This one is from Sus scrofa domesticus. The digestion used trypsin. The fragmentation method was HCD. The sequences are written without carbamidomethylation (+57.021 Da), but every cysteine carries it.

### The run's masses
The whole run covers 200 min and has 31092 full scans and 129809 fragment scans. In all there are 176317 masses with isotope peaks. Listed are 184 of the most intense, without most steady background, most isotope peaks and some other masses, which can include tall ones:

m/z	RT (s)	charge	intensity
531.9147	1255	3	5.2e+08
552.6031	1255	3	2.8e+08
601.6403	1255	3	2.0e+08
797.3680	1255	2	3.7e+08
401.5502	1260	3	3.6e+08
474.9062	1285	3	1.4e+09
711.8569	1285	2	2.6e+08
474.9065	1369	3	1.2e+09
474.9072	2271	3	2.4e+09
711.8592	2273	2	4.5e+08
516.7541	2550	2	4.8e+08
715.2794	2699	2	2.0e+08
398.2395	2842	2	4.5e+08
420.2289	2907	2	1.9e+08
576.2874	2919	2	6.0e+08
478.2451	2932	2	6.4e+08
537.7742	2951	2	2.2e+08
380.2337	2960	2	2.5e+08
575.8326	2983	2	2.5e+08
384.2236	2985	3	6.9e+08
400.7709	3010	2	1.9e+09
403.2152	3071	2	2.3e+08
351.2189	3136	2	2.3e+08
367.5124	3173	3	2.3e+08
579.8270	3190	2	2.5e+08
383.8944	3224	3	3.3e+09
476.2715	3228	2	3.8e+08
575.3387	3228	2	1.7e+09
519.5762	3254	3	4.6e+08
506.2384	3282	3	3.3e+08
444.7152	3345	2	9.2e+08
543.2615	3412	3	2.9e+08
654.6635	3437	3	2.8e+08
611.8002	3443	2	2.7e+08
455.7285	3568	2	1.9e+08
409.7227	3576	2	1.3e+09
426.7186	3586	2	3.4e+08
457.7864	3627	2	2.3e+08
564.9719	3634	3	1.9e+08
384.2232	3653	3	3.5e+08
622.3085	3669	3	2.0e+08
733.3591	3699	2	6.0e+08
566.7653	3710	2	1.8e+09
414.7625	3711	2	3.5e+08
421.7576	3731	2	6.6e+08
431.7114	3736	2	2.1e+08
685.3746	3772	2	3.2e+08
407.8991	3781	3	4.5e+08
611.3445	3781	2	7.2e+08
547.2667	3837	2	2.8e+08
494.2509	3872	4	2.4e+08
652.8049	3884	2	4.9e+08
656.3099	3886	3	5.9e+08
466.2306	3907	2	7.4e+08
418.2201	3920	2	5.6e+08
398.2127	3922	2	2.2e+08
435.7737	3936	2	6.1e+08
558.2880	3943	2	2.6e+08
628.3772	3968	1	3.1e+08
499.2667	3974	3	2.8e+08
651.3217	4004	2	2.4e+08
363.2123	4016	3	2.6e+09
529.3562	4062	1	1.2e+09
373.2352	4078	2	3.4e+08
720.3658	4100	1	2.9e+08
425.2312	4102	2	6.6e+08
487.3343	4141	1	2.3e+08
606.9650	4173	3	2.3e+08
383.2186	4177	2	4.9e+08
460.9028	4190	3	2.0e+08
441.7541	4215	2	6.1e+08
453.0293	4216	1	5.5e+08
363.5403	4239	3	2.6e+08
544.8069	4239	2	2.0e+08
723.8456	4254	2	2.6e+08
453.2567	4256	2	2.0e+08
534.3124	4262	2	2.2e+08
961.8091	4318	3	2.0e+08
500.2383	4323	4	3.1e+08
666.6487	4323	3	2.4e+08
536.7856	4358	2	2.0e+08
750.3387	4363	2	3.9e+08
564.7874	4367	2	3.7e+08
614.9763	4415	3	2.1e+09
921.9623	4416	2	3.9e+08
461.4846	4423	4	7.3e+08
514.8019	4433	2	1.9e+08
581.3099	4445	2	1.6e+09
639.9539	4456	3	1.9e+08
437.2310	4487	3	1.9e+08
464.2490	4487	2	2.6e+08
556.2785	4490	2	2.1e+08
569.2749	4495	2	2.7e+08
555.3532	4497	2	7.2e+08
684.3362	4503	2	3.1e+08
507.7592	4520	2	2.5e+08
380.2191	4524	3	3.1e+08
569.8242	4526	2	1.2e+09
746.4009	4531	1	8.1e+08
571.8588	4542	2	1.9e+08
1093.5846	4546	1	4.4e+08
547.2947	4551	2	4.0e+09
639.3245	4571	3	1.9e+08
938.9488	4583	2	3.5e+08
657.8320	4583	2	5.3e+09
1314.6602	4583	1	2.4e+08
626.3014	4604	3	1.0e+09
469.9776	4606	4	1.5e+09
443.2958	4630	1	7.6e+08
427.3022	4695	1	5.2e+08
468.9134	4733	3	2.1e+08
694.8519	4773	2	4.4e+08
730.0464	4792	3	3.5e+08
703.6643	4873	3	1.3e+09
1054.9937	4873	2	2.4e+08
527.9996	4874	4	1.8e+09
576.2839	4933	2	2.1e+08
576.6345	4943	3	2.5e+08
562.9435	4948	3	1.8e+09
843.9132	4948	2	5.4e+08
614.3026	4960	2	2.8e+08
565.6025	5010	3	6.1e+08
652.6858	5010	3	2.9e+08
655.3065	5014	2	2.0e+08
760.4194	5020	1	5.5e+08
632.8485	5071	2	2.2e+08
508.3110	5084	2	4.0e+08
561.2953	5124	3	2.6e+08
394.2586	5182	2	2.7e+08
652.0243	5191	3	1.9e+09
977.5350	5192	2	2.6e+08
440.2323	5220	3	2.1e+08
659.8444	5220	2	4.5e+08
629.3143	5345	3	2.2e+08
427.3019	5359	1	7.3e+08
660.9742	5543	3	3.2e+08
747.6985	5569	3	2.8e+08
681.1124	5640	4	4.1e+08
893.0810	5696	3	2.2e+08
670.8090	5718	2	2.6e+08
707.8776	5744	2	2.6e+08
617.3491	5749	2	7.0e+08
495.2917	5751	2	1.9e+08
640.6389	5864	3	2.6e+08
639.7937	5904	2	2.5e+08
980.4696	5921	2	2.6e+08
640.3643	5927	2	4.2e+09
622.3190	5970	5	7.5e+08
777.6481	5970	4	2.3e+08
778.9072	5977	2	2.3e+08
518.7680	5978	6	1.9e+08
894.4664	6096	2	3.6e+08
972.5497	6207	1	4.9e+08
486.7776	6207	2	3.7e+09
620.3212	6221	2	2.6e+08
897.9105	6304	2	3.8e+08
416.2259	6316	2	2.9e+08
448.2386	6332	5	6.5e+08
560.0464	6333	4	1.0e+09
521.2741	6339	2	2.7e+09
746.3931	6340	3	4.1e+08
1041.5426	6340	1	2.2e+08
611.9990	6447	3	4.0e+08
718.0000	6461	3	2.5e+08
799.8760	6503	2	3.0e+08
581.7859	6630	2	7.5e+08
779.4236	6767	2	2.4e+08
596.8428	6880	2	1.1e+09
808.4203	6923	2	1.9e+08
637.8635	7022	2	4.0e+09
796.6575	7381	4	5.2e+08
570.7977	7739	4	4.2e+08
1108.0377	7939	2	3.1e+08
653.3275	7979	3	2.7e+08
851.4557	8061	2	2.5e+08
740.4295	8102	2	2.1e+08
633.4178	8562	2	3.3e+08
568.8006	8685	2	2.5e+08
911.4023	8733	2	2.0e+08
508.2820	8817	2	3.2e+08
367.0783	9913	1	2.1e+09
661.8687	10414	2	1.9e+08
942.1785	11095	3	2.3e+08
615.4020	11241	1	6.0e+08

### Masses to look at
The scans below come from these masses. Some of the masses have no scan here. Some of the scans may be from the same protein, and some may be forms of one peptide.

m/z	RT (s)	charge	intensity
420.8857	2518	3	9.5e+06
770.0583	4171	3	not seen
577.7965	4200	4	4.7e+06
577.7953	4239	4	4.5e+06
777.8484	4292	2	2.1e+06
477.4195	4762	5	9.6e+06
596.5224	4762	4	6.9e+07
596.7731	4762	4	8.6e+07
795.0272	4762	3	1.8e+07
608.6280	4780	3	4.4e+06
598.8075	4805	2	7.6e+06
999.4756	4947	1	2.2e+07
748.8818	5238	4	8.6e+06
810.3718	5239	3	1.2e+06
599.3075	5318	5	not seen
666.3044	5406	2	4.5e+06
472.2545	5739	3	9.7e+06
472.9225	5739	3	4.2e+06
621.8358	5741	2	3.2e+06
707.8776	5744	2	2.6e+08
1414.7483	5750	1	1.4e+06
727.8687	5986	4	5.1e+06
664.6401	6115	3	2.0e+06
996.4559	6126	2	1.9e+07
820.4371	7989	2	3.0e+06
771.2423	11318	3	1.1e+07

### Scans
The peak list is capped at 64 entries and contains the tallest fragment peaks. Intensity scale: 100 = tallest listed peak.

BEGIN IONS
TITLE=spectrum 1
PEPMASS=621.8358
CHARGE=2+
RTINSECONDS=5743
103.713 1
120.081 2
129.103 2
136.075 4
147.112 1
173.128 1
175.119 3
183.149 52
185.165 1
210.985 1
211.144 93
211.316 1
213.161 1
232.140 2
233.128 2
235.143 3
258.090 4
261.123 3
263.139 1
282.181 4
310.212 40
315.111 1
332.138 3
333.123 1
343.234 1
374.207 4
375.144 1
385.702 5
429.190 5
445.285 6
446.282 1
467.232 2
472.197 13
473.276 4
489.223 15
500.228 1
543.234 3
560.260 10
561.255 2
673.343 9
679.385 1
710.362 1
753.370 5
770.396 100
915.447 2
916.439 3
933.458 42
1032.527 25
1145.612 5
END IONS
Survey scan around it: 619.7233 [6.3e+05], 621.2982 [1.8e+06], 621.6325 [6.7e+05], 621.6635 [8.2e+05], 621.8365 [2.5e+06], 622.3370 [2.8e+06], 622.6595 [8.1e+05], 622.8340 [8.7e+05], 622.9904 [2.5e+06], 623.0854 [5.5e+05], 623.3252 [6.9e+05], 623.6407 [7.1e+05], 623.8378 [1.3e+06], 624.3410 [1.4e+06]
Peptide: PLVYPLAPCGR - high, 99%
Peak identities: y7 (770.396), b2 (211.144), a2 (183.149), y8 (933.458), b3 (310.212), y9 (1032.527), y4 (489.223), y4-NH3 (472.197), y5 (560.260), y6 (673.343), y7++ (385.702), y10 (1145.612), y7-NH3 (753.370), imm(Y) (136.075), internal PC (258.090), b4 (473.276), internal YPL (374.207), internal PLA (282.181), internal YP (261.123), y1 (175.119), y5-NH3 (543.234), y8-NH3 (916.439), internal VY-CO (235.143), y8++ (467.232), internal YP-CO (233.128), y2 (232.140), internal LV (213.161), internal LV-CO (185.165), y3-NH3 (375.144), internal PCG (315.111), internal VY (263.139)

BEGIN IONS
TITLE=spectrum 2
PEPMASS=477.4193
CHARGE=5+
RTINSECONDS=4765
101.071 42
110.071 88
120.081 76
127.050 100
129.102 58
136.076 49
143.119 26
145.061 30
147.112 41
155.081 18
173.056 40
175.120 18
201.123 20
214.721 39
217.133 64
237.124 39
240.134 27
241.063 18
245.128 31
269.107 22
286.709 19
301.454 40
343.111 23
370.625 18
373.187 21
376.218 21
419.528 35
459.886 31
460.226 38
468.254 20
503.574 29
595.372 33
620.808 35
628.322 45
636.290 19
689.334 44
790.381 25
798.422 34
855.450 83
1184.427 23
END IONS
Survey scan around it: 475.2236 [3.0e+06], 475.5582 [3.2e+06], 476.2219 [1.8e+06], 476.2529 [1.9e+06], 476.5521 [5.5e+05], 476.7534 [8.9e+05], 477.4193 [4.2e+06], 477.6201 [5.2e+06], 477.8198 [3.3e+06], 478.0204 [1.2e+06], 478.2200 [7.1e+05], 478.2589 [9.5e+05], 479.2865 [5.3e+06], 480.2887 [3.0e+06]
Peptide: GDPFQCAVMHEALHNHYTQK - fairly high, 90%
Peak identities: imm(H) (110.071), imm(F) (120.081), y1-H2O (129.102), imm(Y) (136.076), y11++ (689.334), imm(Q) (101.071), y1 (147.112), b2 (173.056), y10++ (620.808), y11+++ (459.886), a2 (145.061), y12+++ (503.574), y6 (790.381), y3 (376.218), internal PFQ (373.187)

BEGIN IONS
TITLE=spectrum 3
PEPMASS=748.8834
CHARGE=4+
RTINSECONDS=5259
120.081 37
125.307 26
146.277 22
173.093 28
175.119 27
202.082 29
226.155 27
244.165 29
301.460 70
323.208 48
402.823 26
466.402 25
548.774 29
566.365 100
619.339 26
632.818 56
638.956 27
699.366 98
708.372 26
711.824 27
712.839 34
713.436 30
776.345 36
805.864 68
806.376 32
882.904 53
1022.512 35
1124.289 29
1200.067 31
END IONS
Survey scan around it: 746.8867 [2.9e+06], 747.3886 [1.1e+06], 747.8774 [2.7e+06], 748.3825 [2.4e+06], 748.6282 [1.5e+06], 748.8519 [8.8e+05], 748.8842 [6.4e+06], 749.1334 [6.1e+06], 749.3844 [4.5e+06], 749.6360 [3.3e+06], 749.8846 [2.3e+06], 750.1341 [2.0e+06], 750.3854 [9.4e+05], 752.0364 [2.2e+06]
Peptide: RVGRPCPICPACEGPGPSAFIFPPKPK - fairly high, 90%
Peak identities: y5 (566.365), b14++ (805.864), b11++ (632.818), b16++ (882.904), internal PPK (323.208), imm(F) (120.081), b12++ (712.839), y6 (713.436), b9++ (548.774), y2 (244.165), y2-H2O (226.155), b6-H2O (708.372)

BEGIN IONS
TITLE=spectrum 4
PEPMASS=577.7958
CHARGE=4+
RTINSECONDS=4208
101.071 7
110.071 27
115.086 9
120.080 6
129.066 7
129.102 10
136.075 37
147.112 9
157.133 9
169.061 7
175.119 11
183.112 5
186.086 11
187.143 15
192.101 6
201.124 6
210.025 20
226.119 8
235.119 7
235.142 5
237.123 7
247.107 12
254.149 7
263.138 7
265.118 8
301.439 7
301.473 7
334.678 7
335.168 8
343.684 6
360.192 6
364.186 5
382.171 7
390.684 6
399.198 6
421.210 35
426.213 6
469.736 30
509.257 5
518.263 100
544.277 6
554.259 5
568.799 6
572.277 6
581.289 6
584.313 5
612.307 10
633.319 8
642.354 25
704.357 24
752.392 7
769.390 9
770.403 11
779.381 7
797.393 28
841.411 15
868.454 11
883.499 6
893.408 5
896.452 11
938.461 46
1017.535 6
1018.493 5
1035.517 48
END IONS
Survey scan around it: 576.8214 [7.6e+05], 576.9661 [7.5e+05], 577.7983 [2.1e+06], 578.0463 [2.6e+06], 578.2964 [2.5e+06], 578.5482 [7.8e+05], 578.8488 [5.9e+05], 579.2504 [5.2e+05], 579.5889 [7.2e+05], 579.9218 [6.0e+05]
Peptide: GQTREPQVYTLPPHAEELSR - high, 99%
Peak identities: y9++ (518.263), y9 (1035.517), y8 (938.461), imm(Y) (136.075), y7++ (421.210), y8++ (469.736), b7 (797.393), imm(H) (110.071), y6 (704.357), y7 (841.411), internal YT-H2O (247.107), b8 (896.452), b2 (186.086), y1 (175.119), a7 (769.390), internal PQ (226.119), b6++ (335.168), internal YT (265.118), y5 (633.319), internal PH (235.119), b2-NH3 (169.061), b7-H2O (779.381), internal VY (263.138), imm(Q) (101.071), internal YT-CO (237.123), b4-NH3 (426.213), internal LS (201.124), b7++ (399.198), b5 (572.277), b7-NH3++ (390.684), internal LS-H2O (183.112), y9-NH3 (1018.493), y9-H2O++ (509.257), internal VYT (364.186), internal VY-CO (235.142)

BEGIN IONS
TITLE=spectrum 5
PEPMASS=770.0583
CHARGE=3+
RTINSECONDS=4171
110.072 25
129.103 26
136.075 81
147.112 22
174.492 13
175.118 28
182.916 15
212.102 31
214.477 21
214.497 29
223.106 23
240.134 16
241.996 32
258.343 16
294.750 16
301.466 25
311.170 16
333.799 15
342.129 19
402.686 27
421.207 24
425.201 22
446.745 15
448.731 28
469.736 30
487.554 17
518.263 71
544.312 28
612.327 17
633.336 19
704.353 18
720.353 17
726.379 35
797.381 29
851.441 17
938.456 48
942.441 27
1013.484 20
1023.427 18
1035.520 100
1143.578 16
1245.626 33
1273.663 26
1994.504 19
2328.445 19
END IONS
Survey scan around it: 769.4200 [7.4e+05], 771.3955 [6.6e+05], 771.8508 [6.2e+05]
The same neutral mass as scan 4, at another charge. Recurring here: scan 4's b7, y1, y6, y7++, y8, y8++, y9 and y9++.
Peptide: GQTREPQVYTLPPHAEELSR - fairly high, 90%
Peak identities: y9 (1035.520), imm(Y) (136.075), y9++ (518.263), y8 (938.456), y8++ (469.736), b7 (797.381), y1 (175.118), b8++ (448.731), b11 (1273.663), imm(H) (110.072), y7++ (421.207), y6 (704.353)

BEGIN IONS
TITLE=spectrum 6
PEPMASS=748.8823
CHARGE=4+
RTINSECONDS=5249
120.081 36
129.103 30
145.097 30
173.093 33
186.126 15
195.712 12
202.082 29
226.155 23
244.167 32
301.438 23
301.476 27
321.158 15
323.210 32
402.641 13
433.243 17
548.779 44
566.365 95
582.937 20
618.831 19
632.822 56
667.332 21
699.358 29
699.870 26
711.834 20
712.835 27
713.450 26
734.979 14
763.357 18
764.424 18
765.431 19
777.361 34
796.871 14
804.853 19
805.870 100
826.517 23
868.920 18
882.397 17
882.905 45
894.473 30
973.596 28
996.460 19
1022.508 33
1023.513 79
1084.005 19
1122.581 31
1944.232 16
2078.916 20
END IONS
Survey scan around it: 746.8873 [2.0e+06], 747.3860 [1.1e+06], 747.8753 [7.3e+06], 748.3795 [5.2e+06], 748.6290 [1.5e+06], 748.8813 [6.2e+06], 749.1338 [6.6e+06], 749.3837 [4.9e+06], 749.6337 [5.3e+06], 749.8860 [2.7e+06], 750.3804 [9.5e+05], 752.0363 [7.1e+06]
The same precursor as scan 3 and at about the same time. The peaks in common include that scan's b9++, b11++, b12++, b14++, b16++, y2 and y5.
Peptide: RVGRPCPICPACEGPGPSAFIFPPKPK - fairly high, 90%
Peak identities: b14++ (805.870), y5 (566.365), b11++ (632.822), b16++ (882.905), b9++ (548.779), b2-NH3++ (120.081), b13++ (777.361), y2 (244.167), internal PPK (323.210), y1-H2O (129.103), y8 (973.596), b12++ (712.835), y7 (826.517), y2-H2O (226.155), b20++ (1084.005), b14-H2O++ (796.871)

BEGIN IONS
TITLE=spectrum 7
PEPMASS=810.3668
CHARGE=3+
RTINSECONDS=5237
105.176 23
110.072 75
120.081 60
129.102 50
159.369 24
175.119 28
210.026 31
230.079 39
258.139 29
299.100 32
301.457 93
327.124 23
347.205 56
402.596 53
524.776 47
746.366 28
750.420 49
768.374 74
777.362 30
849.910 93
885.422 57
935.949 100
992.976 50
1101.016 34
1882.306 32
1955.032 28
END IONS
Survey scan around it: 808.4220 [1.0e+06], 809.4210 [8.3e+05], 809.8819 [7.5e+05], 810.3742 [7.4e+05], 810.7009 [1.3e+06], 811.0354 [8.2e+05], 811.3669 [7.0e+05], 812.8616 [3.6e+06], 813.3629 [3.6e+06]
Peptide: DNSQNTAYLQMN(+0.98)SLRTEDTAR - fairly high, 85%
Peak identities: y16++ (935.949), y14++ (849.910), y13++ (768.374), y15++ (885.422), y3 (347.205), y17++ (992.976), y9++ (524.776), b2 (230.079), b3-H2O (299.100), y1 (175.119)

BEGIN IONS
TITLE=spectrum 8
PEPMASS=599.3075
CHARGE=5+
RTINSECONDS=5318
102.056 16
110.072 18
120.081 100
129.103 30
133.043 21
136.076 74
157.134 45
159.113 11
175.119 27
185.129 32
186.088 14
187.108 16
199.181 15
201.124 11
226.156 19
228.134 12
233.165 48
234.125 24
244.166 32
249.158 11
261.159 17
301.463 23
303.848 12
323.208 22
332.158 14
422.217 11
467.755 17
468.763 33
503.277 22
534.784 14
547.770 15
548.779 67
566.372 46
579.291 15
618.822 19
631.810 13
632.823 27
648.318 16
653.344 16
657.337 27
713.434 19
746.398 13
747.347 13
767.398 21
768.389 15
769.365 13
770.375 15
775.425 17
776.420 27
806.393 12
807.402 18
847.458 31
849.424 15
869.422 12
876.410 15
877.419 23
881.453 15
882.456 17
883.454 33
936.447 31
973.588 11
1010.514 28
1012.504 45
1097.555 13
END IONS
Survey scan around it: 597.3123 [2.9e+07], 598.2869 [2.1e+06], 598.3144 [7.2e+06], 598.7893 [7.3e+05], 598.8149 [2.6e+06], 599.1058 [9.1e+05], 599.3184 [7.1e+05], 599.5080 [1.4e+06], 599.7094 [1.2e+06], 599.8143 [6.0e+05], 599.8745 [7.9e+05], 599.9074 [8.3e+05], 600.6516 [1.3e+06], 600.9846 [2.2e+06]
The same neutral mass as scan 6, in a different charge state. Recurring here: that scan's b9++, b11++, y2, y5 and y8.
Peptide: RVGRPCPICPACEGPGPSAFIFPPKPK - fairly high, 90%
Peak identities: b2-NH3++ (120.081), b9++ (548.779), y5 (566.372), b8++ (468.763), y2 (244.166), y1-H2O (129.103), y15-NH3++ (776.420), b11++ (632.823), internal PPK (323.208), imm(C(cam)) (133.043), y6 (713.434), y2-H2O (226.156), imm(E) (102.056), y8 (973.588), b11+++ (422.217)

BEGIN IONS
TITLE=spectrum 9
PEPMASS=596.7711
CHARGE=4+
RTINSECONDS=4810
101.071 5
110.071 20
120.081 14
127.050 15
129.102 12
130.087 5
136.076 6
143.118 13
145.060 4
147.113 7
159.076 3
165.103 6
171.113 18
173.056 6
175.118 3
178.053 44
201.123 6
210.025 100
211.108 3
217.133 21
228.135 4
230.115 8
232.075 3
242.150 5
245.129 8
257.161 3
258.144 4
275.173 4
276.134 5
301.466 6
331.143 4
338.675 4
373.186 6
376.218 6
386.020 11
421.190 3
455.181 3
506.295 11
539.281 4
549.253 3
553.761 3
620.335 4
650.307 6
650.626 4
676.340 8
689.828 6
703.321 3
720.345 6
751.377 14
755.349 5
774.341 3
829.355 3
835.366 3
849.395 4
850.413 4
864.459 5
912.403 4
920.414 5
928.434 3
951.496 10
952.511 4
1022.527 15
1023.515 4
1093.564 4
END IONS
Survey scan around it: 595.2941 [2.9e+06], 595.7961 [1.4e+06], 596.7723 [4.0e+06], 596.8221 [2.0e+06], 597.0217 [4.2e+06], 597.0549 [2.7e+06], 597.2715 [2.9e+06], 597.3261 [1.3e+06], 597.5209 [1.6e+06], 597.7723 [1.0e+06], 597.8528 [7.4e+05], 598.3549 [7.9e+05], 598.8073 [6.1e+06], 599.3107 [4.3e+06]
Against scan 2, the neutral mass is about 1.00 Da heavier. The peaks in common include that scan's b2, y1 and y3. Moved by the same mass, divided by the ion's charge: scan 2's y11++ to 689.828.
Peptide: GDPFQCAVMHEALHN(+0.98)HYTQK - high, 98%
Peak identities: imm(H) (110.071), imm(F) (120.081), y1-H2O (129.102), y5 (676.340), y1 (147.113), y3 (376.218), b2 (173.056), imm(Y) (136.076), y11++ (689.828), internal PFQ (373.186), imm(Q) (101.071), y1-NH3 (130.087), y12++ (755.349), y15++ (920.414), internal CAV (331.143), y5++ (338.675), y4 (539.281), a2 (145.060), y2 (275.173), y2-NH3 (258.144), y2-H2O (257.161), y7 (928.434), y6-NH3 (774.341), y18++++ (553.761), internal PFQCAV (703.321)

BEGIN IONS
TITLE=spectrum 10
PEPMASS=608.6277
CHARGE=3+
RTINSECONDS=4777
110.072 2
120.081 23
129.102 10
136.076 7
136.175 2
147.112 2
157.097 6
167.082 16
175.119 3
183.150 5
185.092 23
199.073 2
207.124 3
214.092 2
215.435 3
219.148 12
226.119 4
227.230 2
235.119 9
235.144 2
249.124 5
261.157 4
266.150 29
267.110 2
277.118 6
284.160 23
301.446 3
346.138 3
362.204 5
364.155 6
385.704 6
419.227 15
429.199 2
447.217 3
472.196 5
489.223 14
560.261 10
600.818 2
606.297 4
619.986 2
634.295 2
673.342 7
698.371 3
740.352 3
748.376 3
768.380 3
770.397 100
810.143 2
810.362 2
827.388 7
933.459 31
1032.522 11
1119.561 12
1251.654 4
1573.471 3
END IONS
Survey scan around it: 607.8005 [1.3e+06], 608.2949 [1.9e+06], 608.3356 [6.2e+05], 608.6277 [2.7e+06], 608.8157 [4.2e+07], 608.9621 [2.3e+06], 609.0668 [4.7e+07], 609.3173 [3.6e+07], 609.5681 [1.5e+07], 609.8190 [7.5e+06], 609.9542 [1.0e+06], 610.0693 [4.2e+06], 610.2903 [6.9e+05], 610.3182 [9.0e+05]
Peptide: SAYNTAPSVYPLAPCGR - high, 99%
Peak identities: y7 (770.397), y8 (933.459), internal PSV-H2O (266.150), internal PS (185.092), internal PSV (284.160), internal PS-H2O (167.082), y4 (489.223), y10 (1119.561), y9 (1032.522), y5 (560.261), y6 (673.342), imm(Y) (136.076), y7++ (385.704), internal PS-CO (157.097), y4-NH3 (472.196), y1 (175.119)

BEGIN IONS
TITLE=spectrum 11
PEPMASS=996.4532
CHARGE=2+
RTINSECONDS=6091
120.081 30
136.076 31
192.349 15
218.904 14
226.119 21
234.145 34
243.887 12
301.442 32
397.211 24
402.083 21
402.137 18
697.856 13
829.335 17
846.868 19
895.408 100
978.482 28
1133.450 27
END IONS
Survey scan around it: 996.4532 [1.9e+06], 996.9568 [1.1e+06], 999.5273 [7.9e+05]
Peptide: TTPPQQDMDGTYFLYSK - fairly high, 90%
Peak identities: y15++ (895.408), y2 (234.145), imm(Y) (136.076), imm(F) (120.081), y8 (978.482), b4 (397.211), internal PQ (226.119), y14++ (846.868)

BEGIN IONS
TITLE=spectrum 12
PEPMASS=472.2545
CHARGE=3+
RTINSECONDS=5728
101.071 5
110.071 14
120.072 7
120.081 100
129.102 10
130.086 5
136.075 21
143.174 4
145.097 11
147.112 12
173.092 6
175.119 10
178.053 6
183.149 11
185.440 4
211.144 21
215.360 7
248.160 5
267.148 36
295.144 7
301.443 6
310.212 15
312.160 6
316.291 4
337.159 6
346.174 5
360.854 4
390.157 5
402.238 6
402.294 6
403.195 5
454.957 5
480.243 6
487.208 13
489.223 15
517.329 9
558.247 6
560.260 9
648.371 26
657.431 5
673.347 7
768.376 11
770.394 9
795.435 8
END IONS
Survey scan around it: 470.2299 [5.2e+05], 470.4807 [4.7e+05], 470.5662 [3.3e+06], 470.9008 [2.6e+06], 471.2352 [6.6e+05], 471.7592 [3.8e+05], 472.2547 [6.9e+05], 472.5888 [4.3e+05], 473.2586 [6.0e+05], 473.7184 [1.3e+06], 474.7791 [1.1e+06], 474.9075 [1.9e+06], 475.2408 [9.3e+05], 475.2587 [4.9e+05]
Against scan 1, the neutral mass is about 172.08 Da heavier. Shared peaks include scan 1's y1, y4, y5, y6 and y7.
Peptide: TAPLVYPLAPCGR - high, 99%
Peak identities: imm(Y) (136.075), y4 (489.223), a2 (145.097), y1 (175.119), y7 (770.394), y5 (560.260), y6 (673.347), b2 (173.092)

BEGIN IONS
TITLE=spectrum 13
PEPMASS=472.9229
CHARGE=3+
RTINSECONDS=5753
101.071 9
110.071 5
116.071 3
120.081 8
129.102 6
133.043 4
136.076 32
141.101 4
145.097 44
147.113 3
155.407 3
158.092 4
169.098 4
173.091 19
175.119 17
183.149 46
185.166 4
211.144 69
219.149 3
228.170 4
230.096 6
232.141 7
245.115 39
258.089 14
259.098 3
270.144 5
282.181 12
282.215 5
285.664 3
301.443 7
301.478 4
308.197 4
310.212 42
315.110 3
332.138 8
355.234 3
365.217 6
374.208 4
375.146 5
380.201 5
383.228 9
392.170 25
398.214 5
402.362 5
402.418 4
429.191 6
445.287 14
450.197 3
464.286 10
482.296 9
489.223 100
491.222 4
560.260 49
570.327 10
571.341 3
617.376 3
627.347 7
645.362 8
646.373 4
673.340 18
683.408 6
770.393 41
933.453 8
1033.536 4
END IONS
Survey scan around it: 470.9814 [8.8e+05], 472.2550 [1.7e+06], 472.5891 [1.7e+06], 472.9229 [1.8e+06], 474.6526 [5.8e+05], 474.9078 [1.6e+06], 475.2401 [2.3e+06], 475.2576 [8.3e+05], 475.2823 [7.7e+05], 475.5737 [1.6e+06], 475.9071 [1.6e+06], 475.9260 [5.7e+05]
Peptide: TAPLVYPLAPCGR at M+2 - high, 99%
Peak identities: y4 (489.223), internal PL (211.144), y5 (560.260), internal PL-CO (183.149), a2 (145.097), internal PLV (310.212), y7 (770.393), y4++ (245.115), imm(Y) (136.076), y3 (392.170), b2 (173.091), y6 (673.340), y1 (175.119), internal PC (258.089), internal APL (282.181), internal PLVYP (570.327), b5-H2O (464.286), b4 (383.228), b5 (482.296), b6 (645.362), y8 (933.453), y2 (232.141), b6-H2O (627.347), internal PLVYPL (683.408), b4-H2O (365.217), internal PC-CO (230.096), b3 (270.144), y3-NH3 (375.146), y1-NH3 (158.092), internal AP (169.098), imm(C(cam)) (133.043), internal AP-CO (141.101), internal YPL (374.208), a4 (355.234), internal PCG (315.110)

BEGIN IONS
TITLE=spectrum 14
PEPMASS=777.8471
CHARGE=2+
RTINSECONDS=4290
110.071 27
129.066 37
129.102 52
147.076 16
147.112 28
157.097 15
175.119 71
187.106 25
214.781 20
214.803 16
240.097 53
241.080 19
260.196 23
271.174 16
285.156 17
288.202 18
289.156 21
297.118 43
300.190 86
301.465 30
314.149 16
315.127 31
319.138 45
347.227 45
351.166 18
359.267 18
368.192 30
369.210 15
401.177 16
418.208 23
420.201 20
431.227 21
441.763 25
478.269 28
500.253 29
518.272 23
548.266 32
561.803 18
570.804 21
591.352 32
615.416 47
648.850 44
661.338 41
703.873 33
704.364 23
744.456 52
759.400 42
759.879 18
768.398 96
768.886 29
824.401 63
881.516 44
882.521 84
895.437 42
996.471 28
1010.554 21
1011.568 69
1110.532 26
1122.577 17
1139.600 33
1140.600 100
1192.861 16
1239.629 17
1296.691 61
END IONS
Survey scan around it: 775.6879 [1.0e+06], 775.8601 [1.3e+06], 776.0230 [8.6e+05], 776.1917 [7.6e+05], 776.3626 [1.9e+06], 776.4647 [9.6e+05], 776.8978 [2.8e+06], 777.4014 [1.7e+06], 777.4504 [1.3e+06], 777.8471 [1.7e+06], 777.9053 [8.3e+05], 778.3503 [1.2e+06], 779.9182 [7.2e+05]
Peptide: DNSQNTAYLQMNR - fairly high, 90%
Peak identities: y1 (175.119), y6 (824.401), y7 (895.437), y5 (661.338), y4 (548.266), y8 (996.471), y9 (1110.532), y2 (289.156), y3 (420.201)

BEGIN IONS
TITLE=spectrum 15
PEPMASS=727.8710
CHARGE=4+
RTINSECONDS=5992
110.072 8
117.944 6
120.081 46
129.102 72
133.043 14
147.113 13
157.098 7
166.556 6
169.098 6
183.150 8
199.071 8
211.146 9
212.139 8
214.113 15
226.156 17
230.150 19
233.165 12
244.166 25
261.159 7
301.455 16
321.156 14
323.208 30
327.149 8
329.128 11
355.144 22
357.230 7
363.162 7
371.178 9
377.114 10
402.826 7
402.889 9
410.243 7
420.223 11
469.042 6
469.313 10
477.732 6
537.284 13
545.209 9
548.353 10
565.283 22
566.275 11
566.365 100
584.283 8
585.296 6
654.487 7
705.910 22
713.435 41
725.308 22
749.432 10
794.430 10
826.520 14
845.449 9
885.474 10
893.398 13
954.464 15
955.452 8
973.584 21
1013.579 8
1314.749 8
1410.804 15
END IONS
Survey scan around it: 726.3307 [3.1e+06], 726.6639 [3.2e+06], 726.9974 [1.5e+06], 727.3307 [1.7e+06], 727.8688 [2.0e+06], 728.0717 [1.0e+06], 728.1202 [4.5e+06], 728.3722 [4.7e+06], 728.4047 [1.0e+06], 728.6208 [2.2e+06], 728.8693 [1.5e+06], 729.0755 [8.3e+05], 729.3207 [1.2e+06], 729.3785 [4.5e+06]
Peptide: TKPPCPICPACESPGPSVFIFPPKPK - high, 99%
Peak identities: y5 (566.365), y1-H2O (129.102), imm(F) (120.081), y6 (713.435), internal KPP (323.208), y2 (244.166), internal PPCPI (565.283), internal PPC (355.144), y13++ (705.910), internal PPCPIC (725.308), y8 (973.584), b2 (230.150), y2-H2O (226.156), y13 (1410.804), b8 (954.464), y7 (826.520), imm(C(cam)) (133.043), y1 (147.113), internal FI-CO (233.165), internal CPA (329.128), b5-H2O (566.275), b7 (794.430), y14++ (749.432), internal CES (377.114), y4 (469.313), internal PI (211.146), internal CPI (371.178), internal PI-CO (183.150), b5 (584.283), b2-H2O (212.139), internal FI (261.159), internal PA (169.098), b8++ (477.732)

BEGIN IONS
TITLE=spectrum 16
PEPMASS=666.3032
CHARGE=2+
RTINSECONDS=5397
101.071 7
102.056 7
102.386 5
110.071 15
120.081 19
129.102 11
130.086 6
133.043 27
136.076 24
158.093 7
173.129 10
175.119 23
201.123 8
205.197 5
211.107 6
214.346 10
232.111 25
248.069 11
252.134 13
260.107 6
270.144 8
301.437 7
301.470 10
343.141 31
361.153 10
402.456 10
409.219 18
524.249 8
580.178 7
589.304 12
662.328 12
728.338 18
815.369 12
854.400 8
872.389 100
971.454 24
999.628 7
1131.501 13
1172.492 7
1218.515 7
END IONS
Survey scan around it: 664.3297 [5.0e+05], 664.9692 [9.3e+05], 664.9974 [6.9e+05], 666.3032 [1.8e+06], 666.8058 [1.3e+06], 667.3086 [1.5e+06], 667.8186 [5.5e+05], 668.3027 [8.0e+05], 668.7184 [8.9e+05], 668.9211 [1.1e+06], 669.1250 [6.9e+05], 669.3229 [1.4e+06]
Peptide: LSCVGSGFDFSR - high, 99%
Peak identities: y8 (872.389), b3-H2O (343.141), imm(C(cam)) (133.043), internal CV-CO (232.111), y9 (971.454), y1 (175.119), imm(F) (120.081), y6 (728.338), y3 (409.219), y10 (1131.501), y7 (815.369), internal SC (248.069), b3 (361.153), a2 (173.129), b2 (201.123), y4 (524.249), y1-NH3 (158.093), y11 (1218.515), internal CV (260.107)

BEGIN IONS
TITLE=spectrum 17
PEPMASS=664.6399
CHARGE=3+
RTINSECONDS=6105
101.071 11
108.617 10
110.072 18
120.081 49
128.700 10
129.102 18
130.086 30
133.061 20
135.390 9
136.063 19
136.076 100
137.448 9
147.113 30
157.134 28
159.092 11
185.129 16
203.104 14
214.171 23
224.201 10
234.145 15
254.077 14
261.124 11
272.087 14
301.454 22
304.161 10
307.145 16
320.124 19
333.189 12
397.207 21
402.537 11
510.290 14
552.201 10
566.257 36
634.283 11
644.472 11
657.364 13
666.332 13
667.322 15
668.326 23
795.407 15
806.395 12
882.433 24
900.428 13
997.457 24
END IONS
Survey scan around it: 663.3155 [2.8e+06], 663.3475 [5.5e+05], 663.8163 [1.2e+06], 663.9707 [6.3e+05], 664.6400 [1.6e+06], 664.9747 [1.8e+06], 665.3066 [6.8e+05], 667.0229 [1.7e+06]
Peptide: TTPPQQDMDGTYFLYSK - fairly high, 90%
Peak identities: imm(Y) (136.076), imm(F) (120.081), internal PPQQD (566.257), y1 (147.113), y1-NH3 (130.086), b4 (397.207), y1-H2O (129.102), y2 (234.145), b2 (203.104), y4 (510.290), y5 (657.364), imm(Q) (101.071)

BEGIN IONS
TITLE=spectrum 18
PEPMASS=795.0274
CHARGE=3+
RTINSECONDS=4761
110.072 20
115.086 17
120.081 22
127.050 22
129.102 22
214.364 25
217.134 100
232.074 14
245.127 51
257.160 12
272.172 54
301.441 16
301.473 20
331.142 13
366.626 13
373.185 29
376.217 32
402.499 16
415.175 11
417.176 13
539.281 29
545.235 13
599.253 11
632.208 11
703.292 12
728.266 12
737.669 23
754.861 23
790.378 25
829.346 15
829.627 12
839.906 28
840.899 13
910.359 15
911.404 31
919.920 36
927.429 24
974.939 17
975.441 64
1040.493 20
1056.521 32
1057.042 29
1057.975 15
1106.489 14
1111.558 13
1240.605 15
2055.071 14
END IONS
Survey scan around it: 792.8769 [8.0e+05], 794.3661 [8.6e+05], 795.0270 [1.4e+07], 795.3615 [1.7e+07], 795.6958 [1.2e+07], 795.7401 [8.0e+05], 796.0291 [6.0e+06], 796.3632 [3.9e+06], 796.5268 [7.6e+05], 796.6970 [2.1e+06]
Against scan 9, this peptide measures about 0.99 Da lighter. Shared peaks include that scan's y3 and y4. Moved by the same mass, divided by the ion's charge: scan 9's y7 to 927.429, y12++ to 754.861, y15++ to 919.920.
Peptide: GDPFQCAVMHEALHNHYTQK - high, 99%
Peak identities: y16-NH3++ (975.441), y15++ (919.920), y3 (376.217), y15-NH3++ (911.404), internal PFQ (373.185), y4 (539.281), y14++ (839.906), y6 (790.378), y7 (927.429), y12++ (754.861), y1-H2O (129.102), imm(F) (120.081), imm(H) (110.072), y16-H2O++ (974.939), y10 (1240.605), y9 (1111.558), b5 (545.235), internal CAV (331.142), b4 (417.176), y2-H2O (257.160)

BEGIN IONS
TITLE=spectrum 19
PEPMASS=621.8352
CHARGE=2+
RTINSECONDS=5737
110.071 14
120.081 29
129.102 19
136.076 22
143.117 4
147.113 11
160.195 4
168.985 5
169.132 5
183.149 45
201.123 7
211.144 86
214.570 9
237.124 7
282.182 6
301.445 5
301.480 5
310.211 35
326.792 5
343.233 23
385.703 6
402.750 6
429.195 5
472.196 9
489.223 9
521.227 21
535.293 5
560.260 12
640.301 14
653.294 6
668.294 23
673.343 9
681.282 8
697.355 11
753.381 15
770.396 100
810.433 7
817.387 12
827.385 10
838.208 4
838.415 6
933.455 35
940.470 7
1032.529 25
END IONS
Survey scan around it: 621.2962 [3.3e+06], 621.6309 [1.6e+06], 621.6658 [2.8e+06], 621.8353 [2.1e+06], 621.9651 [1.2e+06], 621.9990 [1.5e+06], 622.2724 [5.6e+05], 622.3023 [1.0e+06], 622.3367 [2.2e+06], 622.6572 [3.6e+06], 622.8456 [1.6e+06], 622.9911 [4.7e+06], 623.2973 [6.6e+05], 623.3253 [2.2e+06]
The same precursor as scan 1 and at about the same time. The peaks in common include scan 1's b3, y4, y5, y6, y7, y7++, y8 and y9.
Peptide: PLVYPLAPCGR - high, 99%
Peak identities: y7 (770.396), b2 (211.144), a2 (183.149), y8 (933.455), b3 (310.211), y9 (1032.529), imm(Y) (136.076), y5 (560.260), y6 (673.343), y4 (489.223), y4-NH3 (472.196), internal PLA (282.182), y7++ (385.703)

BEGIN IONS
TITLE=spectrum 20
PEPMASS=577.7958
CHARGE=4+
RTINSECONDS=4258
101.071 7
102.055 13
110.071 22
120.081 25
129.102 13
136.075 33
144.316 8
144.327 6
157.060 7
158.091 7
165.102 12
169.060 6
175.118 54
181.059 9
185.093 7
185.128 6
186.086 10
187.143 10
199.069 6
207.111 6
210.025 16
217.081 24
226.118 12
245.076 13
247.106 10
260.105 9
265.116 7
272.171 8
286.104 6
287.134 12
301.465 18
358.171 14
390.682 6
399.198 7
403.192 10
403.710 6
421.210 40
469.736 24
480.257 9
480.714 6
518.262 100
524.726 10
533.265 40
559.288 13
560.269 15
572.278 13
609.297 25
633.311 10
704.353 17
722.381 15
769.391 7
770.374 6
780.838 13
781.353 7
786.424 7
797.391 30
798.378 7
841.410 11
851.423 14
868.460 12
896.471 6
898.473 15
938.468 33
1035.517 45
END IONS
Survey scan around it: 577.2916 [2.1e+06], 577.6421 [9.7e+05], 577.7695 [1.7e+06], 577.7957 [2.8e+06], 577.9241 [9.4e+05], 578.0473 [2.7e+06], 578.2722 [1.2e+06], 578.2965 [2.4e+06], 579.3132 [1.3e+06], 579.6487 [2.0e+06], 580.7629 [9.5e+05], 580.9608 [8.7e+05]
The same precursor as scan 4. The peaks in common include that scan's y5, y6, y7, y7++, y8, y8++, y9 and y9++.
Peptide: GQTREPQVYTLPPHAEELSR - high, 99%
Peak identities: y9++ (518.262), y1 (175.118), y9 (1035.517), y7++ (421.210), y8 (938.468), imm(Y) (136.075), b7 (797.391), y8++ (469.736), imm(H) (110.071), y6 (704.353), b5 (572.278), imm(E) (102.055), b15+++ (559.288), b3 (287.134), internal PQ (226.118), y7 (841.410), internal YT-H2O (247.106), y5 (633.311), b2 (186.086), a2 (158.091), a7 (769.391), b7++ (399.198), internal YT (265.116), imm(Q) (101.071), b7-NH3++ (390.682), b2-NH3 (169.060)

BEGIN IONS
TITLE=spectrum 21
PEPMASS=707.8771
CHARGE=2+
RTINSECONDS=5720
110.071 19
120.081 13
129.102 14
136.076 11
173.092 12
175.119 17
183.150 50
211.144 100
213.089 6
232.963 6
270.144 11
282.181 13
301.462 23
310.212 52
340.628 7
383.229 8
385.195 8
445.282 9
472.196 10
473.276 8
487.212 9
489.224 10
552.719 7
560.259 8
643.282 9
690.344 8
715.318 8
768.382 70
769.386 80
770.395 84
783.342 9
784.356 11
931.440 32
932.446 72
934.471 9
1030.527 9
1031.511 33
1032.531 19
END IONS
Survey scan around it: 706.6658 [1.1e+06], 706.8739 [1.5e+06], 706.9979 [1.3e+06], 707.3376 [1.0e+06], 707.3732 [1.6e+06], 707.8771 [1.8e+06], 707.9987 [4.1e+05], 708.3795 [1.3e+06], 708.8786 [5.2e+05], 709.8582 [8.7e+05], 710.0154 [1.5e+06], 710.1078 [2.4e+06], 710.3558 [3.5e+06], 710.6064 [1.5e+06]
Same neutral mass as scan 12, at another charge and at about the same time. Recurring here: scan 12's b2, y1, y4, y5 and y7.
Peptide: TAPLVYPLAPCGR - high, 99%
Peak identities: y7 (770.395), internal PLV (310.212), y9 (1032.531), y1 (175.119), internal APL (282.181), b2 (173.092), b3 (270.144), imm(Y) (136.076), y4-NH3 (472.196), y4 (489.224), b4 (383.229), internal PLVY (473.276), y5 (560.259)

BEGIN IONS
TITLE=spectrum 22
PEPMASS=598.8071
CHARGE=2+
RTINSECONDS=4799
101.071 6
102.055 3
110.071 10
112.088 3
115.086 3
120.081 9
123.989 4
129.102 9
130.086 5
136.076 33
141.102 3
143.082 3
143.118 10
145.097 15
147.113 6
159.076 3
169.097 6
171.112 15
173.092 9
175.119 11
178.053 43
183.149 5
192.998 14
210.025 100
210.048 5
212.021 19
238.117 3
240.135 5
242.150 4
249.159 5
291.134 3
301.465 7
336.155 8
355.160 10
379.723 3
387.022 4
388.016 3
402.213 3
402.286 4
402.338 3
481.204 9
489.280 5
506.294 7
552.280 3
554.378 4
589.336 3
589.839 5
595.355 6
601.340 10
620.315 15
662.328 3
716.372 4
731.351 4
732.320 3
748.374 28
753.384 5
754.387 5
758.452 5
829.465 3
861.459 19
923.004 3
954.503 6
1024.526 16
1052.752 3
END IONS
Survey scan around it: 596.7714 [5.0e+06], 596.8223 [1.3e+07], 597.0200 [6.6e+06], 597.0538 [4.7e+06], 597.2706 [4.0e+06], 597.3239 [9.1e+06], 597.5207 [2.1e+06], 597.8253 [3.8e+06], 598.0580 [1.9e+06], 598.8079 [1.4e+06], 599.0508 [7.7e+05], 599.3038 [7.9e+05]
Peptide: TAYLQMNSLR - high, 99%
Peak identities: imm(Y) (136.076), y6 (748.374), y7 (861.459), y8 (1024.526), a2 (145.097), y5 (620.315), y1 (175.119), b2 (173.092), b3 (336.155), imm(Q) (101.071), y4 (489.280), y6-NH3 (731.351), imm(R-NH3) (112.088)

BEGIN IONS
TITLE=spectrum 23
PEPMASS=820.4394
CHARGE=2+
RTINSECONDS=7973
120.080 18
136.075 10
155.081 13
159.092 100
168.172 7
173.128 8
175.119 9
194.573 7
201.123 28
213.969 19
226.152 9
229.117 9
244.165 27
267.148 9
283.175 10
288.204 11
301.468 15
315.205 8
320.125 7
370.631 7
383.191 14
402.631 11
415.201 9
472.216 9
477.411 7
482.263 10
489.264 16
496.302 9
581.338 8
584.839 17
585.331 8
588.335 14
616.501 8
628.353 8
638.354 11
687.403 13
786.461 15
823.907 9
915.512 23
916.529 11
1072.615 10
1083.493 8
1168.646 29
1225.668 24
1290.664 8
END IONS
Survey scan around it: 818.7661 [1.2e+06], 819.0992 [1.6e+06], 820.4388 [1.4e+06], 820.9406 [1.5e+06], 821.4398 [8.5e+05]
Peptide: DLWGPGVEVVVSSAPK - high, 99%
Peak identities: imm(W) (159.092), y12 (1168.646), a2 (201.123), y2 (244.165), y13 (1225.668), y9 (915.512), y12++ (584.839), y5 (489.264), y8 (786.461), y6 (588.335), internal PGVE (383.191), internal GP (155.081), y7 (687.403), internal PGVEV (482.263), b2 (229.117), b4 (472.216), b3 (415.201), y3 (315.205)

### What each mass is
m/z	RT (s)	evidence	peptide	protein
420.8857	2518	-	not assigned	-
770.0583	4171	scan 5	GQTREPQVYTLPPHAEELSR	a variant or close relative of IGHG
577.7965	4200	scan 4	GQTREPQVYTLPPHAEELSR	a variant or close relative of IGHG
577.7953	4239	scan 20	GQTREPQVYTLPPHAEELSR	a variant or close relative of IGHG
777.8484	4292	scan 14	DNSQNTAYLQMNR	a variant or close relative of IGHG
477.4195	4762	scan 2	GDPFQCAVMHEALHNHYTQK	a variant or close relative of IGHG
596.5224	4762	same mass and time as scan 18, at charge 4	GDPFQCAVMHEALHNHYTQK	a variant or close relative of IGHG
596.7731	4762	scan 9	GDPFQCAVMHEALHN(+0.98)HYTQK	a variant or close relative of IGHG
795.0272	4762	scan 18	GDPFQCAVMHEALHNHYTQK	a variant or close relative of IGHG
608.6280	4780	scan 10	SAYNTAPSVYPLAPCGR	a variant or close relative of IGHG
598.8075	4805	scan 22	TAYLQMNSLR	IGHG
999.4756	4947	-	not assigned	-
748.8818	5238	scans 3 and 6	RVGRPCPICPACEGPGPSAFIFPPKPK	a variant or close relative of IGHG
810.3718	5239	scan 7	DNSQNTAYLQMN(+0.98)SLRTEDTAR	IGHG
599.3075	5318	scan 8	RVGRPCPICPACEGPGPSAFIFPPKPK	a variant or close relative of IGHG
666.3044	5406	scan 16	LSCVGSGFDFSR	IGHG
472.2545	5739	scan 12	TAPLVYPLAPCGR	IGHG
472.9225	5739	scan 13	TAPLVYPLAPCGR at M+2	IGHG
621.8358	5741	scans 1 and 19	PLVYPLAPCGR	IGHG
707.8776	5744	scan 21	TAPLVYPLAPCGR	IGHG
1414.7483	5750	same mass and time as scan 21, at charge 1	TAPLVYPLAPCGR	IGHG
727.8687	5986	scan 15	TKPPCPICPACESPGPSVFIFPPKPK	a variant or close relative of IGHG
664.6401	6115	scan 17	TTPPQQDMDGTYFLYSK	a variant or close relative of IGHG
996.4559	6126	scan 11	TTPPQQDMDGTYFLYSK	a variant or close relative of IGHG
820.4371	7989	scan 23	DLWGPGVEVVVSSAPK	a variant or close relative of IGHG
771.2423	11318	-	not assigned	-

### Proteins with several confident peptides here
- Scans 1, 2, 3, 4, 5, 6, 7, 8, 9, 10, 11, 12, 13, 14, 15, 16, 17, 18, 19, 20, 21, 22 and 23: 13 peptides of IgG heavy chain (IGHG, L8B0W0) or of its close relatives.